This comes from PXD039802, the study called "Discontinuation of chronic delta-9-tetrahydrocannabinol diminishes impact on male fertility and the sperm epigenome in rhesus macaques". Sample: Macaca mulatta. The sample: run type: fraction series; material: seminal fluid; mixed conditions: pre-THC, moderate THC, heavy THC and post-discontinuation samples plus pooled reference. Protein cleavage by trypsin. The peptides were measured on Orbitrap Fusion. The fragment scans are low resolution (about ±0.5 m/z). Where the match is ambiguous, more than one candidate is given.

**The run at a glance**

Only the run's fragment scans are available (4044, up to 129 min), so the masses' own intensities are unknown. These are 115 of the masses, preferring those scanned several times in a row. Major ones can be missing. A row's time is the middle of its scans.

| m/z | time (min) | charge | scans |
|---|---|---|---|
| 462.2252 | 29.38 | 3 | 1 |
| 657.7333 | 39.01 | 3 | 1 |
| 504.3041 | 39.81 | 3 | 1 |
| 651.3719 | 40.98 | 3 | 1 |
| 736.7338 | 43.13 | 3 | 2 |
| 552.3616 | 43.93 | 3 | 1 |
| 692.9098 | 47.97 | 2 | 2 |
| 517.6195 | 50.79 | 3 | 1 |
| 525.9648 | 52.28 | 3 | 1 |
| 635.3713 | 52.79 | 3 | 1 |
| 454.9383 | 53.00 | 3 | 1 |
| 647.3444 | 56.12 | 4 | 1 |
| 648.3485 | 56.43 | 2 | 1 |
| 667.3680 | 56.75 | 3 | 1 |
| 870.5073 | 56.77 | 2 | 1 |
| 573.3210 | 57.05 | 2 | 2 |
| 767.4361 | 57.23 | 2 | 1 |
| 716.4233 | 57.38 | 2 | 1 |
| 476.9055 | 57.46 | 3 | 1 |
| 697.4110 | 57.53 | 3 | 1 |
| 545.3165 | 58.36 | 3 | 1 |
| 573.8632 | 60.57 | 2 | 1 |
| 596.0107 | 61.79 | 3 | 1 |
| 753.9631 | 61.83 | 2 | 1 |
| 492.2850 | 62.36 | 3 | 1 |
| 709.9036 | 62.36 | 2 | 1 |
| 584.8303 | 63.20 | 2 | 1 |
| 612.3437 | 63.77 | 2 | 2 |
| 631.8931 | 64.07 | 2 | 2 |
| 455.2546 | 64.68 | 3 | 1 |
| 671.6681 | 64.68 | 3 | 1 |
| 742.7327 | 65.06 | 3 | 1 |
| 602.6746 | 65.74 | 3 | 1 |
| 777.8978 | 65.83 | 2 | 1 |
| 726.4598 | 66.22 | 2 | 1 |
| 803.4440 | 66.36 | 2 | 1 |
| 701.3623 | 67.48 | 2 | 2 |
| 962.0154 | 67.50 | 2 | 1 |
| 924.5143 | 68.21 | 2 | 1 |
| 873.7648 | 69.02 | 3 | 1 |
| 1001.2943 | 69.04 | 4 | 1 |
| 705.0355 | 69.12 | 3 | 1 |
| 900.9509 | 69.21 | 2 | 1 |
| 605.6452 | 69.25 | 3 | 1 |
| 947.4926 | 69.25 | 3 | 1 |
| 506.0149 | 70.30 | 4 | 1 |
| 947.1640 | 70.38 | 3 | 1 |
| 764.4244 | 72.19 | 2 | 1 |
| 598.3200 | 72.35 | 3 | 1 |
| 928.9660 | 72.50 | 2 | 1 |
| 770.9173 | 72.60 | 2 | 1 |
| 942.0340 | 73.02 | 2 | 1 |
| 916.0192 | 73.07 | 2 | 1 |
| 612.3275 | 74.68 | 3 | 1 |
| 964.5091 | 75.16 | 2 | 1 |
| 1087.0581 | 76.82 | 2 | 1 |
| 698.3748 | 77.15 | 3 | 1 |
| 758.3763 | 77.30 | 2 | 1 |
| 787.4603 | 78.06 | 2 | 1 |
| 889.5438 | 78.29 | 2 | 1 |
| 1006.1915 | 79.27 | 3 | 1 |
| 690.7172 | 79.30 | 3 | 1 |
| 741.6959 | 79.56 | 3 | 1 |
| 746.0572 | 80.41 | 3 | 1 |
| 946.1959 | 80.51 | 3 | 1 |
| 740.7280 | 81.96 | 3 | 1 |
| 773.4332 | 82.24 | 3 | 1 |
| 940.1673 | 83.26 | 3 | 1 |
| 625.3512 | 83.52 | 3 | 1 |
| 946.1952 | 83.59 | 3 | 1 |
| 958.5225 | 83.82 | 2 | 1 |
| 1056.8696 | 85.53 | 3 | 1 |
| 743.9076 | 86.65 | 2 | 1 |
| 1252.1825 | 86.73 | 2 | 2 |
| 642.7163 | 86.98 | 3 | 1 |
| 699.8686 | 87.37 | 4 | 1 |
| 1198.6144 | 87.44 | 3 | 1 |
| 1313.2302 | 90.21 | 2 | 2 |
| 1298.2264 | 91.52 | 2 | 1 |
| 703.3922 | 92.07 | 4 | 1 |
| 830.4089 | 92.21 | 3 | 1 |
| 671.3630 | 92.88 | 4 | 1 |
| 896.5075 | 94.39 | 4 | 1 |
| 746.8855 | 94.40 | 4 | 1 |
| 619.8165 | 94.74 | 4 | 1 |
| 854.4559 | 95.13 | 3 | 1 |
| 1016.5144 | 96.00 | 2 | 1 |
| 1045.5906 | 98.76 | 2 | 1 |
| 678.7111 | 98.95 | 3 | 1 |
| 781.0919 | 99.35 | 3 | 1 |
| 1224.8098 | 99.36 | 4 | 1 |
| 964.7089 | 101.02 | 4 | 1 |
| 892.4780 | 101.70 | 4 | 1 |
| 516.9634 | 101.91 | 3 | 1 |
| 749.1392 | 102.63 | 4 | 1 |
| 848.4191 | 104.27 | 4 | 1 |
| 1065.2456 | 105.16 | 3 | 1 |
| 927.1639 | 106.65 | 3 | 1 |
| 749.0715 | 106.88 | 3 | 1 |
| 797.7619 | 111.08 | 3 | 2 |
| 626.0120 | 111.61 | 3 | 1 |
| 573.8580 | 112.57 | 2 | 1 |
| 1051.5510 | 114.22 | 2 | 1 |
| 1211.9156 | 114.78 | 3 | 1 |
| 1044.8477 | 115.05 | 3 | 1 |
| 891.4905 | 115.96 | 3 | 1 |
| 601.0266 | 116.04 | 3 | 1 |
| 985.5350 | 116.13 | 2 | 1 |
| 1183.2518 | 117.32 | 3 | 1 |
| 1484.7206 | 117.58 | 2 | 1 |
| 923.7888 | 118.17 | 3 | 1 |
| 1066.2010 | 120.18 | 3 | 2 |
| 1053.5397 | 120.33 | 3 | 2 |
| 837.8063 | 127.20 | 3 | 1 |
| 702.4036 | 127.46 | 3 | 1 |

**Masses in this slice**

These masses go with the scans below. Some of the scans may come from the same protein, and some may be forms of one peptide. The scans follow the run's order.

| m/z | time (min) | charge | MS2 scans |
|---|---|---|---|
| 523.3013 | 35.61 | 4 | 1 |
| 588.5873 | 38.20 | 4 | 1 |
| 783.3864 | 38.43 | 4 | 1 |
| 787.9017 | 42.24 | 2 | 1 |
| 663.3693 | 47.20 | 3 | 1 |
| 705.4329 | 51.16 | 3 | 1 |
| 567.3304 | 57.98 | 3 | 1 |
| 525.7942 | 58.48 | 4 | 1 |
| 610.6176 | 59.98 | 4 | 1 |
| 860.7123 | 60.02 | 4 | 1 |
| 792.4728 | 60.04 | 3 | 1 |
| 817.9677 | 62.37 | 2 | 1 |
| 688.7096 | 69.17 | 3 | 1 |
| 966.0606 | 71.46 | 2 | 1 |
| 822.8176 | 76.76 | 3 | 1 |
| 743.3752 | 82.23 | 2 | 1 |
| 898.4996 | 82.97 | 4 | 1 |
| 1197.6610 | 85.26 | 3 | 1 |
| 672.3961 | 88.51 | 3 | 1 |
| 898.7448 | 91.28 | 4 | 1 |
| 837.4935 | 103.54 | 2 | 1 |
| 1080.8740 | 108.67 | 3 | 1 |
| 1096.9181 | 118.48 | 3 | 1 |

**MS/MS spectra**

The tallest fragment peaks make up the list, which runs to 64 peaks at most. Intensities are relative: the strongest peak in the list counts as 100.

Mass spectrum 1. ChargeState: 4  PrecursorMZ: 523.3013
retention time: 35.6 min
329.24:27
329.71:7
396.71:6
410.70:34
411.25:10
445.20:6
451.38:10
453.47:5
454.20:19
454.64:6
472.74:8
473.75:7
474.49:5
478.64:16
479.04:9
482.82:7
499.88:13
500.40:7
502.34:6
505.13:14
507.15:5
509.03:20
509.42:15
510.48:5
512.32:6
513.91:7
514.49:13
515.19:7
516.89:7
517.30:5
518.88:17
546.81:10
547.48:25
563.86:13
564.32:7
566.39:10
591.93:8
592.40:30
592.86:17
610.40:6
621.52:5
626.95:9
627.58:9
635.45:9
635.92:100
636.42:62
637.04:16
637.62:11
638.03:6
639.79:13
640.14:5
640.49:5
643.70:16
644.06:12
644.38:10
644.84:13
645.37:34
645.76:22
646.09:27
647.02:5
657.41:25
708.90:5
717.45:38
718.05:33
Explained peaks: 329.24 b3²⁺, 410.70 b4²⁺, 451.38 y1, 454.20 b5²⁺, 482.82 b6²⁺, 502.34 b2-H2O, 546.81 b7²⁺, 566.39 y2, 592.40 y5²⁺, 635.92 y6²⁺, 657.41 b3, 717.45 y7²⁺
Best hit: [TMTpro]-SQHYSGQK[TMTpro]DK[TMTpro]
Reliability: 0.99
Other candidates: none
Source protein: Semenogelin-2 (SEMG2, Q95196)

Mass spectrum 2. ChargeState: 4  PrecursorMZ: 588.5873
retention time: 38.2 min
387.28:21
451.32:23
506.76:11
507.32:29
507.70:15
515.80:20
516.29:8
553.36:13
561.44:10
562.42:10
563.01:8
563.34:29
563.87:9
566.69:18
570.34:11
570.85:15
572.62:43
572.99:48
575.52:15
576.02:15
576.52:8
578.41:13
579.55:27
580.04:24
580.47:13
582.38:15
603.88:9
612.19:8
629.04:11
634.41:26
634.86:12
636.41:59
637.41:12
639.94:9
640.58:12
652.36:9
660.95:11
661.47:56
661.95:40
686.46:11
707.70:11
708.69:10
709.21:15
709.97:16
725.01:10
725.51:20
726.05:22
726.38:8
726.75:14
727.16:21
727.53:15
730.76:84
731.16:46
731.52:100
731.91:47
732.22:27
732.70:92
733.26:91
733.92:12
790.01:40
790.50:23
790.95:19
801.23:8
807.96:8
Explained peaks: 451.32 y1, 515.80 y6²⁺, 572.99 b9³⁺ or y7²⁺, 636.41 y3, 661.47 b6²⁺, 725.51 b7²⁺, 790.01 b8²⁺, 807.96 y11²⁺
Best hit: [TMTpro]-K[TMTpro]NLNQDQEHGQK[TMTpro]
Reliability: 0.99
Other candidates: none
Source protein: Semenogelin-2 (SEMG2, Q95196)

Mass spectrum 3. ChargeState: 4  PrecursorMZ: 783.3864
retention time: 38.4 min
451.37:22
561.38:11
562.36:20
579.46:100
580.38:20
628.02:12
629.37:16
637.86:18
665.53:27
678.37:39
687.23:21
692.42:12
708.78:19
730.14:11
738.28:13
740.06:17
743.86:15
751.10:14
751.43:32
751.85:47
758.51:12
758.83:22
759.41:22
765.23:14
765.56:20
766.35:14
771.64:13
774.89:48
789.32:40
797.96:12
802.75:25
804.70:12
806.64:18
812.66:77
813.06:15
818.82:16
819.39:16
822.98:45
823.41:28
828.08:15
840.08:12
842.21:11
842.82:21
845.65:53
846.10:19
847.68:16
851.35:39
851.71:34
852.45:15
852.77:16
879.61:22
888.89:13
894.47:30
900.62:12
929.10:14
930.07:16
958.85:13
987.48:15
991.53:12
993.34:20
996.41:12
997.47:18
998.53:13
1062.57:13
Explained peaks: 451.37 y1, 579.46 y2, 580.38 y2 M+1, 678.37 y3, 751.43 b17³⁺, 758.83 b11²⁺, 765.56 y4, 822.98 b12²⁺, 851.71 b20³⁺, 879.61 y5, 894.47 b21³⁺, 929.10 b14²⁺, 997.47 b15²⁺
Best hit: [TMTpro]-GSYQSSSTEERQPN[Deamidated]HEENSVQK[TMTpro]
Reliability: 0.70
Other candidates: [TMTpro]-GSYQSSSTEERQ[Deamidated]PNHEENSVQK[TMTpro] (prob. 0.10); [TMTpro]-GSYQ[Deamidated]SSSTEERQPNHEENSVQK[TMTpro] (prob. 0.05)
Same sequence; the site is what is uncertain.
Source protein: Semenogelin-2 (SEMG2, Q95196)

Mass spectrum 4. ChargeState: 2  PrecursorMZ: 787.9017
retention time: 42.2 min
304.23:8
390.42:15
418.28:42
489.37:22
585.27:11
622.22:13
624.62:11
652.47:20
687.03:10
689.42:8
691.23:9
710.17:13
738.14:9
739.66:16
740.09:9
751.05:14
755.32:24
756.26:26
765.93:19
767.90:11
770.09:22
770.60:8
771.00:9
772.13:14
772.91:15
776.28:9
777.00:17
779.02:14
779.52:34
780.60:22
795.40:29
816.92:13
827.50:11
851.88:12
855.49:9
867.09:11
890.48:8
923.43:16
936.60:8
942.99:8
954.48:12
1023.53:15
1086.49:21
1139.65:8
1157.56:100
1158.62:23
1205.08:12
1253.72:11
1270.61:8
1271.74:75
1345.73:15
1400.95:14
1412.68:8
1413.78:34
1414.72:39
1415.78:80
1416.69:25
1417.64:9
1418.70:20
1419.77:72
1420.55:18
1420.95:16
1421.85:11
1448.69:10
Explained peaks: 304.23 y2, 390.42 a1, 418.28 b1, 489.37 b2, 652.47 b3, 779.02 p-H2O²⁺, 795.40 y7, 923.43 y8, 936.60 b6-H2O, 954.48 b6, 1023.53 b7-H2O, 1086.49 y9, 1139.65 y10-H2O, 1157.56 y10, 1158.62 y10 M+1, 1253.72 b9-H2O, 1271.74 b9
Best hit: [TMTpro]-IAYQSSSTEER
Reliability: 0.99
Other candidates: none
Source protein: Semenogelin-2 (SEMG2, Q95196)

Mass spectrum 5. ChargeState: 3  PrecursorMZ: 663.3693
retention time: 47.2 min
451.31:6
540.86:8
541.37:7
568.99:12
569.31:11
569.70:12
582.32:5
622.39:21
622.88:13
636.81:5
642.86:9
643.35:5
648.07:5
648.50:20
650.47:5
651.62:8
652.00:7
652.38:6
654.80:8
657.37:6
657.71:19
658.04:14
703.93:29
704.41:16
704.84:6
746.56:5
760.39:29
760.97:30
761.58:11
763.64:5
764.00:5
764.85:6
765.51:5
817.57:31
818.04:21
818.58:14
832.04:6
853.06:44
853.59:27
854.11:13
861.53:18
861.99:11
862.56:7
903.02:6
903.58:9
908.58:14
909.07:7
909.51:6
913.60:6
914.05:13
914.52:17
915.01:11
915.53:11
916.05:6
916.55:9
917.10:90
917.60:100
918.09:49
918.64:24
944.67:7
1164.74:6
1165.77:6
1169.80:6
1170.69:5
Explained peaks: 540.86 b4²⁺, 582.32 y5, 622.39 b5²⁺, 657.71 p-H2O³⁺, 703.93 b6²⁺, 760.39 b7²⁺, 817.57 b8²⁺, 853.06 b9²⁺, 917.10 b10²⁺, 1164.74 y9
Best hit: [TMTpro]-K[TMTpro]SQQYYLNAQH
Reliability: 0.99
Other candidates: none
Source protein: Semenogelin-2 (SEMG2, Q95196)

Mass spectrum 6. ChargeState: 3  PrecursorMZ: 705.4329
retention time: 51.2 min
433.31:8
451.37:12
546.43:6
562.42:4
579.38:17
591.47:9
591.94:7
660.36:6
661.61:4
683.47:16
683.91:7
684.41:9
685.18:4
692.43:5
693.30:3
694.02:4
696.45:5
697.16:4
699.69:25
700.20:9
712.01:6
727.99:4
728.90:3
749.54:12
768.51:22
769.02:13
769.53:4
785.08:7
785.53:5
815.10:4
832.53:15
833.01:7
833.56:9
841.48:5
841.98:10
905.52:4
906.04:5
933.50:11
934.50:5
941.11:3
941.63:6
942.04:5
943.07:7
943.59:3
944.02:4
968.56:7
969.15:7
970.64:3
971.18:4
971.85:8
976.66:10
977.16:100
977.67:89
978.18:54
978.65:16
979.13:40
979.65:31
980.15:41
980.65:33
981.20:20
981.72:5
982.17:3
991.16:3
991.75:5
Explained peaks: 451.37 y1, 546.43 b2, 579.38 y2, 591.47 y5²⁺, 660.36 b3, 683.47 b7²⁺, 692.43 y3, 699.69 p-H2O³⁺, 727.99 y8²⁺, 749.54 y4, 768.51 b9²⁺, 785.08 y9²⁺, 832.53 b10²⁺ or y10-H2O²⁺, 841.98 y10²⁺, 933.50 b6, 934.50 b6 M+1
Best hit: [TMTpro]-QLNSGEK[TMTpro]GIQK[TMTpro]
Reliability: 0.99
Other candidates: none
Source protein: Semenogelin-2 (SEMG2, Q95196)

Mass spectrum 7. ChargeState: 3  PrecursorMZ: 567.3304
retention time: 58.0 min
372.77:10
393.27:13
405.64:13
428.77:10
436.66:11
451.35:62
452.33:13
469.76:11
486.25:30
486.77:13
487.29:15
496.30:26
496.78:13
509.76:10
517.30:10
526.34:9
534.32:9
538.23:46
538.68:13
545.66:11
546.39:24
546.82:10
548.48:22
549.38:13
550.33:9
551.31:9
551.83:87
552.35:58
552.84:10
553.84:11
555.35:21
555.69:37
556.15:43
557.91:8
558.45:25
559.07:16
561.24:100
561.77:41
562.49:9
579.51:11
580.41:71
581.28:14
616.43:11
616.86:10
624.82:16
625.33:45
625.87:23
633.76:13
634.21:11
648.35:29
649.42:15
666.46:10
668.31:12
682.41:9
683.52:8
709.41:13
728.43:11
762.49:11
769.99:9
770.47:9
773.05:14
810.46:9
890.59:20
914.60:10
Explained peaks: 451.35 y1, 452.33 y1 M+1, 469.76 y5²⁺, 496.30 b7²⁺, 526.34 y6²⁺, 551.83 b8-H2O²⁺, 561.77 p-H2O³⁺, 580.41 y2, 581.28 y2 M+1, 625.33 b9²⁺, 709.41 y3, 762.49 b5, 810.46 y4, 890.59 b6
Best hit: [TMTpro]-GSISIQTEEK[TMTpro]
Reliability: 0.99
Other candidates: none
Source protein: Semenogelin-2 (SEMG2, Q95196)

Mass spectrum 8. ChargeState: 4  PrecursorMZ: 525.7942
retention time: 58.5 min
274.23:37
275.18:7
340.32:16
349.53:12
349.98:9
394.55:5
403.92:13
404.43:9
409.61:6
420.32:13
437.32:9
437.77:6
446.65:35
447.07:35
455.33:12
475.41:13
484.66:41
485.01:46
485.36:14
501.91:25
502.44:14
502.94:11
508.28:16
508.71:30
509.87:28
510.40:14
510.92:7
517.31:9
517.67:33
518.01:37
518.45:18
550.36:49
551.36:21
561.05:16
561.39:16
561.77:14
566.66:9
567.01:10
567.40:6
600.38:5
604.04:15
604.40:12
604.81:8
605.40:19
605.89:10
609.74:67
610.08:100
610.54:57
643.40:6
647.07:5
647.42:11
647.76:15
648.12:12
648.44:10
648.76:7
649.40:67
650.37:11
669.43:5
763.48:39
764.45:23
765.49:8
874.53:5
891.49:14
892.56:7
Explained peaks: 274.23 y2, 420.32 b1, 446.65 y7²⁺ or b6³⁺, 455.33 b3²⁺, 485.01 b7³⁺, 518.01 b8³⁺, 550.36 y4, 551.36 y4 M+1, 605.40 b5²⁺, 610.08 b10³⁺, 649.40 y5, 650.37 y5 M+1, 669.43 b6²⁺, 763.48 y6, 764.45 y6 M+1, 874.53 y7-NH3, 891.49 y7
Best hit: [TMTpro]-N[Deamidated]K[TMTpro]GHYQNVFEVR
Reliability: 0.95
Other candidates: none
Source protein: Semenogelin-2 (SEMG2, Q95196)

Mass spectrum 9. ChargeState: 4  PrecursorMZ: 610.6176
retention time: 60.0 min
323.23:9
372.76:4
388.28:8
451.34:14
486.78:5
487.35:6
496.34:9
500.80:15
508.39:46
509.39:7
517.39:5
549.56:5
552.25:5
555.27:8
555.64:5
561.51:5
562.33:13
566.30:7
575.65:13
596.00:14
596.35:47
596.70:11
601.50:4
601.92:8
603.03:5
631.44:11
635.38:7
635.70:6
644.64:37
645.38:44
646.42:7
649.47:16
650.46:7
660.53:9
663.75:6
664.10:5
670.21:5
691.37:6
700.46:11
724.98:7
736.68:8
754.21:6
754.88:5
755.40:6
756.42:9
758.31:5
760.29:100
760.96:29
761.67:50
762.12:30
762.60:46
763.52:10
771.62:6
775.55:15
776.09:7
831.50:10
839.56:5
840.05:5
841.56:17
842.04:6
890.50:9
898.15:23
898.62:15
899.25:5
Relative to scan 7, the neutral mass is about 739.47 Da heavier. Recurring here: that scan's b6, b7²⁺ and y1. Shifted by that mass, divided by the ion's charge: scan 7's y5²⁺ to 839.56 (y9²⁺ here).
Explained peaks: 323.23 y3²⁺, 451.34 y1, 496.34 b7²⁺, 508.39 y2, 509.39 y2 M+1, 562.33 b3, 596.00 y5²⁺, 631.44 b4-H2O, 645.38 y3, 646.42 y3 M+1, 649.47 b4, 650.46 b4 M+1, 660.53 y6²⁺, 724.98 y7²⁺, 775.55 y8²⁺, 839.56 y9²⁺, 841.56 b10²⁺, 890.50 b6, 898.15 b11²⁺
Best hit: [TMTpro]-GSISIQTEEK[TMTpro]IHGK[TMTpro]
Reliability: 0.99
Other candidates: none
Source protein: Semenogelin-2 (SEMG2, Q95196)

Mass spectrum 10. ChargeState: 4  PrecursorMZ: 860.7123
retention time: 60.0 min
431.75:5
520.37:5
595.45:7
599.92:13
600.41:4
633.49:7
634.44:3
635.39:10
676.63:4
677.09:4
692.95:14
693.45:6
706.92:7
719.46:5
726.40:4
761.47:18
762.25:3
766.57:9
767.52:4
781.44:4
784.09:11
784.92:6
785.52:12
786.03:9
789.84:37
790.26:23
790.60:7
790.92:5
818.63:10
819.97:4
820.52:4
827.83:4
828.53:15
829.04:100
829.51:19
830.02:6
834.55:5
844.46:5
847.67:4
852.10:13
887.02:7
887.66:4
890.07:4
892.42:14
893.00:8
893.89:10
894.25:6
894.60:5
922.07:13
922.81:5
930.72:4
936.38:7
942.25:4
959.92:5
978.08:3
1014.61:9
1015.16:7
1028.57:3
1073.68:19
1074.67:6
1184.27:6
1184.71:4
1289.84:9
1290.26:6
Explained peaks: 520.37 b2, 595.45 y3, 599.92 y6²⁺, 633.49 b3, 634.44 b3 M+1, 635.39 y7²⁺, 692.95 y8²⁺, 761.47 b4, 766.57 y5, 767.52 y5 M+1, 785.52 y10²⁺, 789.84 y17³⁺, 829.04 y11²⁺, 892.42 b13²⁺, 893.89 y20³⁺, 922.07 y12²⁺, 1014.61 y14²⁺, 1028.57 b16²⁺, 1073.68 b7, 1074.67 b7 M+1, 1184.27 y17²⁺, 1289.84 y19²⁺
Best hit: [TMTpro]-SQIQTPNPNQGQWSGQN[Deamidated]AK[TMTpro]GNSGK[TMTpro]
Reliability: 0.65
Other candidates: [TMTpro]-SQIQTPNPNQGQWSGQNAK[TMTpro]GN[Deamidated]SGK[TMTpro] (prob. 0.25)
Same sequence; the site is what is uncertain.
Source protein: Semenogelin-2 (SEMG2, Q95196)

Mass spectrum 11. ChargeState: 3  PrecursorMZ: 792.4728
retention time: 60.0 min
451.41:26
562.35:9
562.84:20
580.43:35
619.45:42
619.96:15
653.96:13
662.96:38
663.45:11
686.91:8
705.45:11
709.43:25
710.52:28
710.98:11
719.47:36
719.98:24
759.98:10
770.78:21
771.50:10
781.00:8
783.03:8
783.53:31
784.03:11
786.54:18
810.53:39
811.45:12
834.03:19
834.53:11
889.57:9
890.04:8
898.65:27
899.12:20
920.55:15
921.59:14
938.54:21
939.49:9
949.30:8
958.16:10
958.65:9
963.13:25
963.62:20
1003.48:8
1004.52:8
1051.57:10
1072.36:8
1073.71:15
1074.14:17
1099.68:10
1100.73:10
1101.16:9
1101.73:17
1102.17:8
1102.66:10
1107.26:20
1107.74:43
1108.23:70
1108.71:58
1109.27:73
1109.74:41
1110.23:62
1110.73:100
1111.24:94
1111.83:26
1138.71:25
Compared with scan 7, the neutral mass is about 675.43 Da heavier. Recurring here: that scan's y1, y2, y3 and y4. Moved by the same mass, divided by the ion's charge: that scan's b7²⁺ to 834.03 (b11²⁺ here), b9²⁺ to 963.13 (b13²⁺ here).
Explained peaks: 451.41 y1, 580.43 y2, 619.45 b7²⁺, 662.96 b8²⁺, 709.43 y3, 710.52 b9-H2O²⁺, 719.47 b9²⁺, 783.53 b10²⁺, 786.54 p-H2O³⁺, 810.53 y4, 811.45 y4 M+1, 834.03 b11²⁺, 898.65 b12²⁺, 920.55 y5-H2O, 938.54 y5, 939.49 y5 M+1, 949.30 y12-H2O²⁺, 958.16 y12²⁺, 963.13 b13²⁺, 1051.57 y6, 1107.74 b6-NH3, 1138.71 y7
Best hit: [TMTpro]-GVSK[TMTpro]GSISIQTEEK[TMTpro]
Reliability: 0.99
Other candidates: none
Source protein: Semenogelin-2 (SEMG2, Q95196)

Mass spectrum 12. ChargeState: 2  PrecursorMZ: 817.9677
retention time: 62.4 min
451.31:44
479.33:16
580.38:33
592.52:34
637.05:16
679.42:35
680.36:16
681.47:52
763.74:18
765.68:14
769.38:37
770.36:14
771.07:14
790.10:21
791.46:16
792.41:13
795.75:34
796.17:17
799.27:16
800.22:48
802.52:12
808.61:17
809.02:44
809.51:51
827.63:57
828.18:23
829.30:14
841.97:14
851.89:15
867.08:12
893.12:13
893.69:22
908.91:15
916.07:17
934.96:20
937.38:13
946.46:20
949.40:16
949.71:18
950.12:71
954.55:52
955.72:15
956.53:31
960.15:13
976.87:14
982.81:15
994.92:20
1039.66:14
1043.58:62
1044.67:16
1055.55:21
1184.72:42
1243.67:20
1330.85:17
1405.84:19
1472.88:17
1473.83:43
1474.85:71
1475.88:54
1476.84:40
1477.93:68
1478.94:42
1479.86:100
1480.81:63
Explained peaks: 451.31 y1 or a2, 479.33 b2, 580.38 y2, 592.52 b3, 679.42 b4, 680.36 b4 M+1, 681.47 y3, 791.46 y4-H2O, 809.02 p-H2O²⁺, 809.51 y4, 954.55 b6, 955.72 b6 M+1, 956.53 y5, 1043.58 y6, 1044.67 y6 M+1, 1055.55 b7, 1184.72 b8, 1243.67 y8
Best hit: [TMTpro]-SSLSFQTEK[TMTpro]
Reliability: 0.99
Other candidates: none
Source protein: Semenogelin-2 (SEMG2, Q95196)

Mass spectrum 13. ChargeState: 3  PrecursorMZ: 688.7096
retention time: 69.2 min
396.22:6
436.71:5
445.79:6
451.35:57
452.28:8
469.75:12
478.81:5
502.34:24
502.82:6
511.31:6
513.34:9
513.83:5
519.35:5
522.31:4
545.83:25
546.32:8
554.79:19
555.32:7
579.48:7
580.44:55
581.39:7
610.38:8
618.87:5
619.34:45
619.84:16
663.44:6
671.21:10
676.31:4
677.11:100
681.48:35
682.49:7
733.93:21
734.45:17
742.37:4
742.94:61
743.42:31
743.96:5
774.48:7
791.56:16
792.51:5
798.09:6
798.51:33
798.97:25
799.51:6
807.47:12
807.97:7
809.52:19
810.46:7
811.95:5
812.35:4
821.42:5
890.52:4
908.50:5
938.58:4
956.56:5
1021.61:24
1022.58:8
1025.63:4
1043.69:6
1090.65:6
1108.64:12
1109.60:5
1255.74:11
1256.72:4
Relative to scan 12, this peptide measures about 429.19 Da heavier. Shared peaks include that scan's y2, y3, y4, y5 and y6. Moved by the same mass: scan 12's b2 to 908.50 (b6 here), b3 to 1021.61 (b7 here), b4 to 1108.64 (b8 here).
Explained peaks: 445.79 b6-H2O²⁺, 451.35 y1, 452.28 y1 M+1, 478.81 y5²⁺, 502.34 b7-H2O²⁺ or b2-NH3, 511.31 b7²⁺, 513.34 y6-H2O²⁺, 519.35 b2, 522.31 y6²⁺, 545.83 b8-H2O²⁺, 554.79 b8²⁺, 580.44 y2, 581.39 y2 M+1, 619.34 b9-H2O²⁺, 663.44 y3-H2O, 681.48 y3, 682.49 y3 M+1, 733.93 b11-H2O²⁺, 734.45 b4, 742.94 b11²⁺, 791.56 y4-H2O, 798.51 b12-H2O²⁺, 807.47 b12²⁺, 809.52 y4, 810.46 y4 M+1, 821.42 b5, 890.52 b6-H2O, 908.50 b6, 938.58 y5-H2O, 956.56 y5, 1021.61 b7, 1022.58 b7 M+1, 1025.63 y6-H2O, 1043.69 y6, 1090.65 b8-H2O, 1108.64 b8, 1109.60 b8 M+1, 1255.74 b9, 1256.72 b9 M+1
Best hit: [TMTpro]-DVSQSSLSFQTEK[TMTpro]
Reliability: 0.99
Other candidates: none
Source protein: Semenogelin-2 (SEMG2, Q95196)

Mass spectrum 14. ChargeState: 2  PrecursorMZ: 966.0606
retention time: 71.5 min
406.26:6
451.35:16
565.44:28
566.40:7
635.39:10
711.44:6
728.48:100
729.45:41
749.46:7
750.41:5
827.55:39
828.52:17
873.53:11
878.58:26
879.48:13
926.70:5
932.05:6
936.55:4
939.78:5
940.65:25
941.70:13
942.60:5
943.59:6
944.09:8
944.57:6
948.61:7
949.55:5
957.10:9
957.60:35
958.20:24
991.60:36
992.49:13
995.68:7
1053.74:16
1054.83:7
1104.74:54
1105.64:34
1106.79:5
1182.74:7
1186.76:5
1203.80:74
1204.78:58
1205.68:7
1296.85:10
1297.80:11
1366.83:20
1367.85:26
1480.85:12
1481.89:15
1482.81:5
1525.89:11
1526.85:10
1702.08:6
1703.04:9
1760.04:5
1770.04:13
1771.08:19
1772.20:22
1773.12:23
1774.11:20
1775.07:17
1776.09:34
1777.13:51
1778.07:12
Explained peaks: 406.26 b1, 451.35 y1, 565.44 y2, 566.40 y2 M+1, 635.39 b3, 711.44 y3-NH3, 728.48 y3, 729.45 y3 M+1, 749.46 b4, 827.55 y4, 828.52 y4 M+1, 878.58 b5, 879.48 b5 M+1, 940.65 y5, 941.70 y5 M+1, 957.10 p-H2O²⁺, 991.60 b6, 992.49 b6 M+1, 1053.74 y6, 1054.83 y6 M+1, 1104.74 b7, 1105.64 b7 M+1, 1182.74 y7, 1186.76 b8-NH3, 1203.80 b8, 1204.78 b8 M+1, 1296.85 y8, 1366.83 b9, 1480.85 b10, 1525.89 y10, 1526.85 y10 M+1
Best hit: [TMTpro]-TTQNELLVYNK[TMTpro]
Reliability: 0.99
Other candidates: none
Source protein: Semenogelin-2 (SEMG2, Q95196)

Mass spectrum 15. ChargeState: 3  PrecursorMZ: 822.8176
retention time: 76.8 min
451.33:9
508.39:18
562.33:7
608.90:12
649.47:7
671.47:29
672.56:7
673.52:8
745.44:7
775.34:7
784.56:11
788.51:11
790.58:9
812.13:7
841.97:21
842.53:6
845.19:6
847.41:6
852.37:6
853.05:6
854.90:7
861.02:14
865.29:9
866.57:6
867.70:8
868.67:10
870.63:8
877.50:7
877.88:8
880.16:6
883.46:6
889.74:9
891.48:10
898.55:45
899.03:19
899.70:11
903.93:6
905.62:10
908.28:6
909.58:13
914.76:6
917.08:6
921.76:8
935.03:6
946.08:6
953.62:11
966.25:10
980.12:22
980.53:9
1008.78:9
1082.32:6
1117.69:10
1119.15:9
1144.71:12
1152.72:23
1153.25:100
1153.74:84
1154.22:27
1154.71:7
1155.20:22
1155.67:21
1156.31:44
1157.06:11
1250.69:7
Against scan 7, the neutral mass is about 766.46 Da heavier. Recurring here: scan 7's y1. Shifted by that mass, divided by the ion's charge: that scan's b9²⁺ to 1008.78 (b13²⁺ here), y5²⁺ to 853.05 (y9²⁺ here), y6²⁺ to 909.58 (y10²⁺ here).
Explained peaks: 451.33 y1, 508.39 y2, 562.33 b3, 608.90 y5²⁺, 649.47 b4, 671.47 y3, 672.56 y3 M+1, 673.52 y6²⁺ or y12³⁺, 784.56 y4, 788.51 y8²⁺, 841.97 b10²⁺, 853.05 y9²⁺, 889.74 b11-H2O²⁺, 891.48 b6, 898.55 b11²⁺, 909.58 y10²⁺, 980.12 b12²⁺, 1008.78 b13²⁺, 1250.69 b9
Best hit: [TMTpro]-GSISIQ[Deamidated]TEEK[TMTpro]IYGK[TMTpro]
Reliability: 0.95
Other candidates: none
Source protein: Semenogelin-2 (SEMG2, Q95196)

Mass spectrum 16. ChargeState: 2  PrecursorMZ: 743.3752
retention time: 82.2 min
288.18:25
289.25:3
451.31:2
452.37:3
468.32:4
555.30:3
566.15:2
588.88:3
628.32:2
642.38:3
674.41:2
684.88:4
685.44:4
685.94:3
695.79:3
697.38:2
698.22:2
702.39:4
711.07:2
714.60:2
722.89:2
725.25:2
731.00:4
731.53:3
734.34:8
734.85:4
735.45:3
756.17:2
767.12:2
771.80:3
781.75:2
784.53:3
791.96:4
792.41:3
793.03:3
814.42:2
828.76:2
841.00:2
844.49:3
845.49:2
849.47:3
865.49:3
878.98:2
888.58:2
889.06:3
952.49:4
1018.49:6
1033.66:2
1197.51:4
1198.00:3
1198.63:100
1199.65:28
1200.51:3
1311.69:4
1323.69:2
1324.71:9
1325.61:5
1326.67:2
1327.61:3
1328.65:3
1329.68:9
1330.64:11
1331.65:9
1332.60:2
Explained peaks: 288.18 y2, 468.32 b1, 555.30 b2, 674.41 a3, 702.39 b3, 784.53 y6, 865.49 b4, 952.49 b5, 1018.49 y8, 1198.63 b7, 1199.65 b7 M+1, 1311.69 b8
Best hit: [TMTpro]-YSFYSMDIR
Reliability: 0.99
Other candidates: none
Source protein: Bactericidal permeability-increasing protein (BPI, F6TIW3)

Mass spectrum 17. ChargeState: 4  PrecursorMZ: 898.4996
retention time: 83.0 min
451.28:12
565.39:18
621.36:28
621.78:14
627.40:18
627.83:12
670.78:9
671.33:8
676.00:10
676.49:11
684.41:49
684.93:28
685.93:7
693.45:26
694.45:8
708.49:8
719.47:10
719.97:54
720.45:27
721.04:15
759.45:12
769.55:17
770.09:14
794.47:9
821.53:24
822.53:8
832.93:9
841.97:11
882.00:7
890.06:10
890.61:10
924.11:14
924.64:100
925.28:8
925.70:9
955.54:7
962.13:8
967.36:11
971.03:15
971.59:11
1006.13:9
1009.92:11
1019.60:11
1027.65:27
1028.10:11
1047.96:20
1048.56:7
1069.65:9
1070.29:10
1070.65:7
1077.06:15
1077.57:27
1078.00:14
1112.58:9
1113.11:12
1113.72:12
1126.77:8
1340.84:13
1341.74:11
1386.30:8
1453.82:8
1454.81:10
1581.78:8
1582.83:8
Explained peaks: 451.28 y1, 565.39 y2, 627.40 y5²⁺, 676.49 y3-NH3, 684.41 y6²⁺, 693.45 y3, 694.45 y3 M+1, 719.97 y7²⁺, 769.55 y8²⁺, 821.53 y4, 822.53 y4 M+1, 841.97 b13²⁺, 890.61 y10²⁺, 955.54 y11²⁺, 962.13 b15-H2O²⁺, 971.03 b15²⁺, 1027.65 b16²⁺, 1069.65 y13²⁺, 1077.06 b17²⁺, 1112.58 b18²⁺, 1340.84 b10, 1341.74 b10 M+1, 1453.82 b11, 1581.78 b12, 1582.83 b12 M+1
Best hit: [TMTpro]-TQGGSQTNYVLQTEELVANK[TMTpro]QQNK[TMTpro]
Reliability: 0.99
Other candidates: none
Source protein: Semenogelin-2 (SEMG2, Q95196)

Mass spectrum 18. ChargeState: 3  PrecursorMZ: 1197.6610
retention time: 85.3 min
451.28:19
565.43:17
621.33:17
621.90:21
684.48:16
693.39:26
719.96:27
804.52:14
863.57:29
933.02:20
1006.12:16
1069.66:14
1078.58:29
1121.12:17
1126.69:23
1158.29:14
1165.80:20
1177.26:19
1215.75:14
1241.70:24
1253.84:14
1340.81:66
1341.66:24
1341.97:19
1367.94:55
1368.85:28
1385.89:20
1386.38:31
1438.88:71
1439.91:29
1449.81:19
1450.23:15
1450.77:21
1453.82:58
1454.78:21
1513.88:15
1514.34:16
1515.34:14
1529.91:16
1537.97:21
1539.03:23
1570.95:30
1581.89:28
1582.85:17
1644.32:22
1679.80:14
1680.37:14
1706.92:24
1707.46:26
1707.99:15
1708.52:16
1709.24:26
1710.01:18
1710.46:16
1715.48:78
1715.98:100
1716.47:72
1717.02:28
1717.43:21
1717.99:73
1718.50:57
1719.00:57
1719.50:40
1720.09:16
Same neutral mass as scan 17, in a different charge state, but 2 min later. Shared peaks include scan 17's b11, b12, y1, y2, y3, y6²⁺, y7²⁺ and y13²⁺.
Explained peaks: 451.28 y1, 565.43 y2, 684.48 y6²⁺, 693.39 y3, 719.96 y7²⁺, 804.52 y4-NH3, 863.57 b6, 1069.66 y13²⁺, 1078.58 b8, 1241.70 b9, 1253.84 y5, 1340.81 b10, 1341.66 b10 M+1, 1367.94 y6, 1368.85 y6 M+1, 1385.89 b20²⁺, 1438.88 y7, 1439.91 y7 M+1, 1449.81 b21²⁺, 1453.82 b11, 1454.78 b11 M+1, 1513.88 b22²⁺, 1537.97 y8, 1539.03 y8 M+1, 1570.95 b23²⁺, 1581.89 b12, 1582.85 b12 M+1
Best hit: [TMTpro]-TQGGSQTNYVLQTEELVANK[TMTpro]QQNK[TMTpro]
Reliability: 0.99
Other candidates: none
Source protein: Semenogelin-2 (SEMG2, Q95196)

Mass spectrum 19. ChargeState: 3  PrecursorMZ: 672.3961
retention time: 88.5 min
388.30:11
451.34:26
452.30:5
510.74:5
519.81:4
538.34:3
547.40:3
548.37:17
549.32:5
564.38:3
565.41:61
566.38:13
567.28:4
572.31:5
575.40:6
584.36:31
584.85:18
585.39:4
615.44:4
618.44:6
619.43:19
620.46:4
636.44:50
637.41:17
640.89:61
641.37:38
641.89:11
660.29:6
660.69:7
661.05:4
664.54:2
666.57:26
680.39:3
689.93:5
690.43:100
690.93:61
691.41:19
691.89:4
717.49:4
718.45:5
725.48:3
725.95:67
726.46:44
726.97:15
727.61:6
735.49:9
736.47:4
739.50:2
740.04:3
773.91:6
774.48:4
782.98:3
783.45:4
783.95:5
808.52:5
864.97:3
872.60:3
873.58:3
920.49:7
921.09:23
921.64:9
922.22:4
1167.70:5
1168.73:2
Relative to scan 18, the neutral mass is about 1575.79 Da lighter. Recurring here: that scan's y1 and y2. Moved by the same mass, divided by the ion's charge: scan 18's b22²⁺ to 725.95 (b10²⁺ here), b23²⁺ to 782.98 (b11²⁺ here).
Explained peaks: 451.34 y1, 452.30 y1 M+1, 547.40 y2-H2O, 548.37 y2-NH3, 565.41 y2, 566.38 y2 M+1, 584.36 b7²⁺, 618.44 y3-H2O, 619.43 y3-NH3, 620.46 y3-NH3 M+1, 636.44 y3, 637.41 y3 M+1, 640.89 b8²⁺, 666.57 p-H2O³⁺, 680.39 b3, 690.43 b9²⁺, 718.45 y4-NH3, 725.95 b10²⁺, 735.49 y4, 736.47 y4 M+1, 782.98 b11²⁺, 808.52 b4, 1167.70 b7, 1168.73 b7 M+1
Best hit: [TMTpro]-YVLQTEELVANK[TMTpro]
Reliability: 0.99
Other candidates: none
Source protein: Semenogelin-2 (SEMG2, Q95196)

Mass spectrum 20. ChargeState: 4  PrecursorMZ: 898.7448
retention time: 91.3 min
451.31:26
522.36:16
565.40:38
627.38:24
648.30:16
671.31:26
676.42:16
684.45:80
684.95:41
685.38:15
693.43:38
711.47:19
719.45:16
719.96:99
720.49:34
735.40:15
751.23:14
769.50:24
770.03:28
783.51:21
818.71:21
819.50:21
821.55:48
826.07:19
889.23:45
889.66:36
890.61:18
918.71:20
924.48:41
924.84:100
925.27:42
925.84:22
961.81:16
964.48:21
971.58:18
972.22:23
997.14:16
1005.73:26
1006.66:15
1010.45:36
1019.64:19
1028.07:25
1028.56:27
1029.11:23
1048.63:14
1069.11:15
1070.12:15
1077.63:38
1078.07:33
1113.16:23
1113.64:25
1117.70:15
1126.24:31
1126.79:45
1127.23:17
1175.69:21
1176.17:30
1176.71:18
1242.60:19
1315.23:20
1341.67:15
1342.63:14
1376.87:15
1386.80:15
Compared with scan 17, this peptide measures about 0.98 Da heavier. Shared peaks include scan 17's y1, y2, y3, y4, y5²⁺, y6²⁺, y7²⁺ and y8²⁺.
Explained peaks: 451.31 y1, 565.40 y2, 627.38 y5²⁺, 648.30 b4, 676.42 y3-NH3, 684.45 y6²⁺, 693.43 y3, 719.96 y7²⁺, 735.40 b5, 751.23 y14³⁺, 769.50 y8²⁺, 821.55 y4, 826.07 y9²⁺, 964.48 b7, 971.58 b15²⁺, 1005.73 y12²⁺, 1028.07 b16²⁺, 1077.63 b17²⁺, 1113.16 b18²⁺, 1126.24 y14²⁺, 1176.17 y15²⁺, 1242.60 b9, 1315.23 y17²⁺, 1341.67 b10, 1342.63 b10 M+1
Best hit: [TMTpro]-TQGGSQTN[Deamidated]YVLQTEELVANK[TMTpro]QQNK[TMTpro]
Reliability: 0.85
Other candidates: [TMTpro]-TQGGSQ[Deamidated]TNYVLQTEELVANK[TMTpro]QQNK[TMTpro] (prob. 0.10)
Same sequence; the site is what is uncertain.
Source protein: Semenogelin-2 (SEMG2, Q95196)

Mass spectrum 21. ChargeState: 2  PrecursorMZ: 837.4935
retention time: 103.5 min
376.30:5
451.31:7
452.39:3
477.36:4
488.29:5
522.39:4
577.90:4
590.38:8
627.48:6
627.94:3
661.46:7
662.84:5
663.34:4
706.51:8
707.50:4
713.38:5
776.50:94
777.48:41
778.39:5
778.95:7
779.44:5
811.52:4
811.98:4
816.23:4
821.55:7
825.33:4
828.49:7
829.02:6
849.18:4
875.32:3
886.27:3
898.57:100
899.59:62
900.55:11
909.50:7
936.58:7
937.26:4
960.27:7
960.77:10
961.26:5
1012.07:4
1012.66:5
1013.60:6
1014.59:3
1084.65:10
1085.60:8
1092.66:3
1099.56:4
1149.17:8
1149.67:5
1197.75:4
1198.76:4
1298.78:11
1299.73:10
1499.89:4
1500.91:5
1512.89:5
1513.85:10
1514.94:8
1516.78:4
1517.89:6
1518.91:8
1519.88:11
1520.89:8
Explained peaks: 376.30 b1, 477.36 b2, 488.29 y4, 590.38 b3, 661.46 b4, 776.50 b5, 777.48 b5 M+1, 828.49 p-H2O²⁺, 898.57 y8, 899.59 y8 M+1, 1013.60 y9, 1014.59 y9 M+1, 1084.65 y10, 1085.60 y10 M+1, 1197.75 y11, 1298.78 y12, 1299.73 y12 M+1, 1499.89 b12
Best hit: [TMTpro]-ATIADPILSALER
Reliability: 0.99
Other candidates: none
Source protein: Chromosome 20 C16orf89 homolog (C20H16orf89, A0A5F7Z7T4)

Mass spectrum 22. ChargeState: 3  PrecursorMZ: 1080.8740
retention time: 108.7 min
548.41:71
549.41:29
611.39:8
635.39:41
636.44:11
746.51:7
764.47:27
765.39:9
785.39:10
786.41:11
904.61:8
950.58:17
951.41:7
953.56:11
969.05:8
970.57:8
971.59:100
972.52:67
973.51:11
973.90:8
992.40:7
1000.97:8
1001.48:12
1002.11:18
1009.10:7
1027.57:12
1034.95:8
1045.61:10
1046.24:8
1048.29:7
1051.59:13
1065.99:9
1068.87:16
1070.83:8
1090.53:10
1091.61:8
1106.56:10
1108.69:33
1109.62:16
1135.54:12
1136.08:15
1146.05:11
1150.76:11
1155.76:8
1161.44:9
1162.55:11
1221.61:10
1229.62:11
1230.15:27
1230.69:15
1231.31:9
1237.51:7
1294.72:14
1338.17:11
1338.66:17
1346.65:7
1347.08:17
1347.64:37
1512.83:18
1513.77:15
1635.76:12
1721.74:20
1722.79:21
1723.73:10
Explained peaks: 548.41 y2, 549.41 y2 M+1, 611.39 y8²⁺, 635.39 y3, 636.44 y3 M+1, 746.51 y4-H2O, 764.47 y4, 765.39 y4 M+1, 785.39 b4, 950.58 y5, 951.41 y5 M+1, 953.56 b6-H2O, 971.59 b6, 972.52 b6 M+1, 1000.97 b16-H2O²⁺, 1051.59 y6, 1090.53 y7-H2O, 1108.69 y7, 1109.62 y7 M+1, 1135.54 y18²⁺, 1221.61 y8, 1229.62 b20-H2O²⁺, 1294.72 b9-H2O, 1347.08 b22²⁺, 1512.83 b11, 1513.77 b11 M+1
Best hit: [TMTpro]-EGFFSVPEDTVSSC[Carbamidomethyl]TALGTWESPK[TMTpro] as its M+1 isotope
Reliability: 0.90
Other candidates: none
Source protein: Sushi domain containing 1 (SUSD1, F7GWF2)

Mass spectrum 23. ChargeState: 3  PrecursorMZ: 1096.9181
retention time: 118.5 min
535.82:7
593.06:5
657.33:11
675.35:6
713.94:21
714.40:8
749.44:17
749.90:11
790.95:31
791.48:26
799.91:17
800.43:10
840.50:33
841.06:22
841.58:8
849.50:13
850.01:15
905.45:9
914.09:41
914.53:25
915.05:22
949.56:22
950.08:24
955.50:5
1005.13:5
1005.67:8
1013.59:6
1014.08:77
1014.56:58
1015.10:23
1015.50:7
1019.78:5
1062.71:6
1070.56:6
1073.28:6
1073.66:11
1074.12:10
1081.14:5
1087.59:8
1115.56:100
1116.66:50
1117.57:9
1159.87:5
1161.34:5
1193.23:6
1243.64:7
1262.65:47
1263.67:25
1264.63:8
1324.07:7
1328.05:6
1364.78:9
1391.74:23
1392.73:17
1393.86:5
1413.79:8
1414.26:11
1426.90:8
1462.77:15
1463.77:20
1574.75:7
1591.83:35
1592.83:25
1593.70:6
Explained peaks: 535.82 b4²⁺, 593.06 b5²⁺, 657.33 y5-H2O or b6²⁺, 675.35 y5, 713.94 b7²⁺, 749.44 b8²⁺, 799.91 b9²⁺, 849.50 b10²⁺, 905.45 y7, 914.09 b11²⁺, 949.56 b12²⁺, 955.50 b3, 1005.13 b13-H2O²⁺, 1014.08 b13²⁺, 1070.56 b4, 1087.59 b14²⁺, 1115.56 y9, 1116.66 y9 M+1, 1262.65 y10, 1263.67 y10 M+1, 1391.74 y11, 1392.73 y11 M+1, 1414.26 b20²⁺, 1426.90 b7, 1462.77 y12, 1574.75 y13-NH3, 1591.83 y13, 1592.83 y13 M+1
Best hit: [TMTpro]-K[TMTpro]FADNEIATVEAEFPLTEIVQC[Carbamidomethyl]R
Reliability: 0.99
Other candidates: none
Source protein: Prostate and testis expressed 1 (PATE1, F6V9X3)

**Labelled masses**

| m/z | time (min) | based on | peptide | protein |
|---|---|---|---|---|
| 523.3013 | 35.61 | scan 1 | [TMTpro]-SQHYSGQK[TMTpro]DK[TMTpro] | SEMG2 |
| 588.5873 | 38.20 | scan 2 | [TMTpro]-K[TMTpro]NLNQDQEHGQK[TMTpro] | SEMG2 |
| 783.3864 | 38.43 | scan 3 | [TMTpro]-GSYQSSSTEERQPN[Deamidated]HEENSVQK[TMTpro] (site uncertain) | SEMG2 |
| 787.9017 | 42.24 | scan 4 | [TMTpro]-IAYQSSSTEER | SEMG2 |
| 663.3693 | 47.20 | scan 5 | [TMTpro]-K[TMTpro]SQQYYLNAQH | SEMG2 |
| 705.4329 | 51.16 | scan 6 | [TMTpro]-QLNSGEK[TMTpro]GIQK[TMTpro] | SEMG2 |
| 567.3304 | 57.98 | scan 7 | [TMTpro]-GSISIQTEEK[TMTpro] | SEMG2 |
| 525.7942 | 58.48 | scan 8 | [TMTpro]-N[Deamidated]K[TMTpro]GHYQNVFEVR | SEMG2 |
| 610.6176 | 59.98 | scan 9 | [TMTpro]-GSISIQTEEK[TMTpro]IHGK[TMTpro] | SEMG2 |
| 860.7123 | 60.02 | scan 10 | [TMTpro]-SQIQTPNPNQGQWSGQN[Deamidated]AK[TMTpro]GNSGK[TMTpro] (site uncertain) | SEMG2 |
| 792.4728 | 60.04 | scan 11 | [TMTpro]-GVSK[TMTpro]GSISIQTEEK[TMTpro] | SEMG2 |
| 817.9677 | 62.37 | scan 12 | [TMTpro]-SSLSFQTEK[TMTpro] | SEMG2 |
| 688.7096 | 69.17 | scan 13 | [TMTpro]-DVSQSSLSFQTEK[TMTpro] | SEMG2 |
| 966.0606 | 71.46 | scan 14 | [TMTpro]-TTQNELLVYNK[TMTpro] | SEMG2 |
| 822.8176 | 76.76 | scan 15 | [TMTpro]-GSISIQ[Deamidated]TEEK[TMTpro]IYGK[TMTpro] | SEMG2 |
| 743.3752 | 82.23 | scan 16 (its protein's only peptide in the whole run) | [TMTpro]-YSFYSMDIR | BPI (rests on one peptide) |
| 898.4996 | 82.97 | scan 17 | [TMTpro]-TQGGSQTNYVLQTEELVANK[TMTpro]QQNK[TMTpro] | SEMG2 |
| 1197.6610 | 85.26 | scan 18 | [TMTpro]-TQGGSQTNYVLQTEELVANK[TMTpro]QQNK[TMTpro] | SEMG2 |
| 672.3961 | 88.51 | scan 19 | [TMTpro]-YVLQTEELVANK[TMTpro] | SEMG2 |
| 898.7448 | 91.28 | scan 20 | [TMTpro]-TQGGSQTN[Deamidated]YVLQTEELVANK[TMTpro]QQNK[TMTpro] (site uncertain) | SEMG2 |
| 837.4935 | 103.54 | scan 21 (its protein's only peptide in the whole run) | [TMTpro]-ATIADPILSALER | C20H16orf89 (rests on one peptide) |
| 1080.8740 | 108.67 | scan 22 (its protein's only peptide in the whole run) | [TMTpro]-EGFFSVPEDTVSSC[Carbamidomethyl]TALGTWESPK[TMTpro] as its M+1 isotope | SUSD1 (rests on one peptide) |
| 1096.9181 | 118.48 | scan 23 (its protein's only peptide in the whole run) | [TMTpro]-K[TMTpro]FADNEIATVEAEFPLTEIVQC[Carbamidomethyl]R | PATE1 (rests on one peptide) |

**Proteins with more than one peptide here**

- Scans 1, 2, 3, 4, 5, 6, 7, 8, 9, 10, 11, 12, 13, 14, 15, 17, 18, 19 and 20: 17 peptides of Semenogelin-2 (SEMG2, Q95196). These scans cover residues 45-54, 81-91, 186-209, 220-231, 259-269, 275-286, 290-311, 316-329, 492-509, 541-551, 590-600, 612-624 and 630-653 of its 706 residues.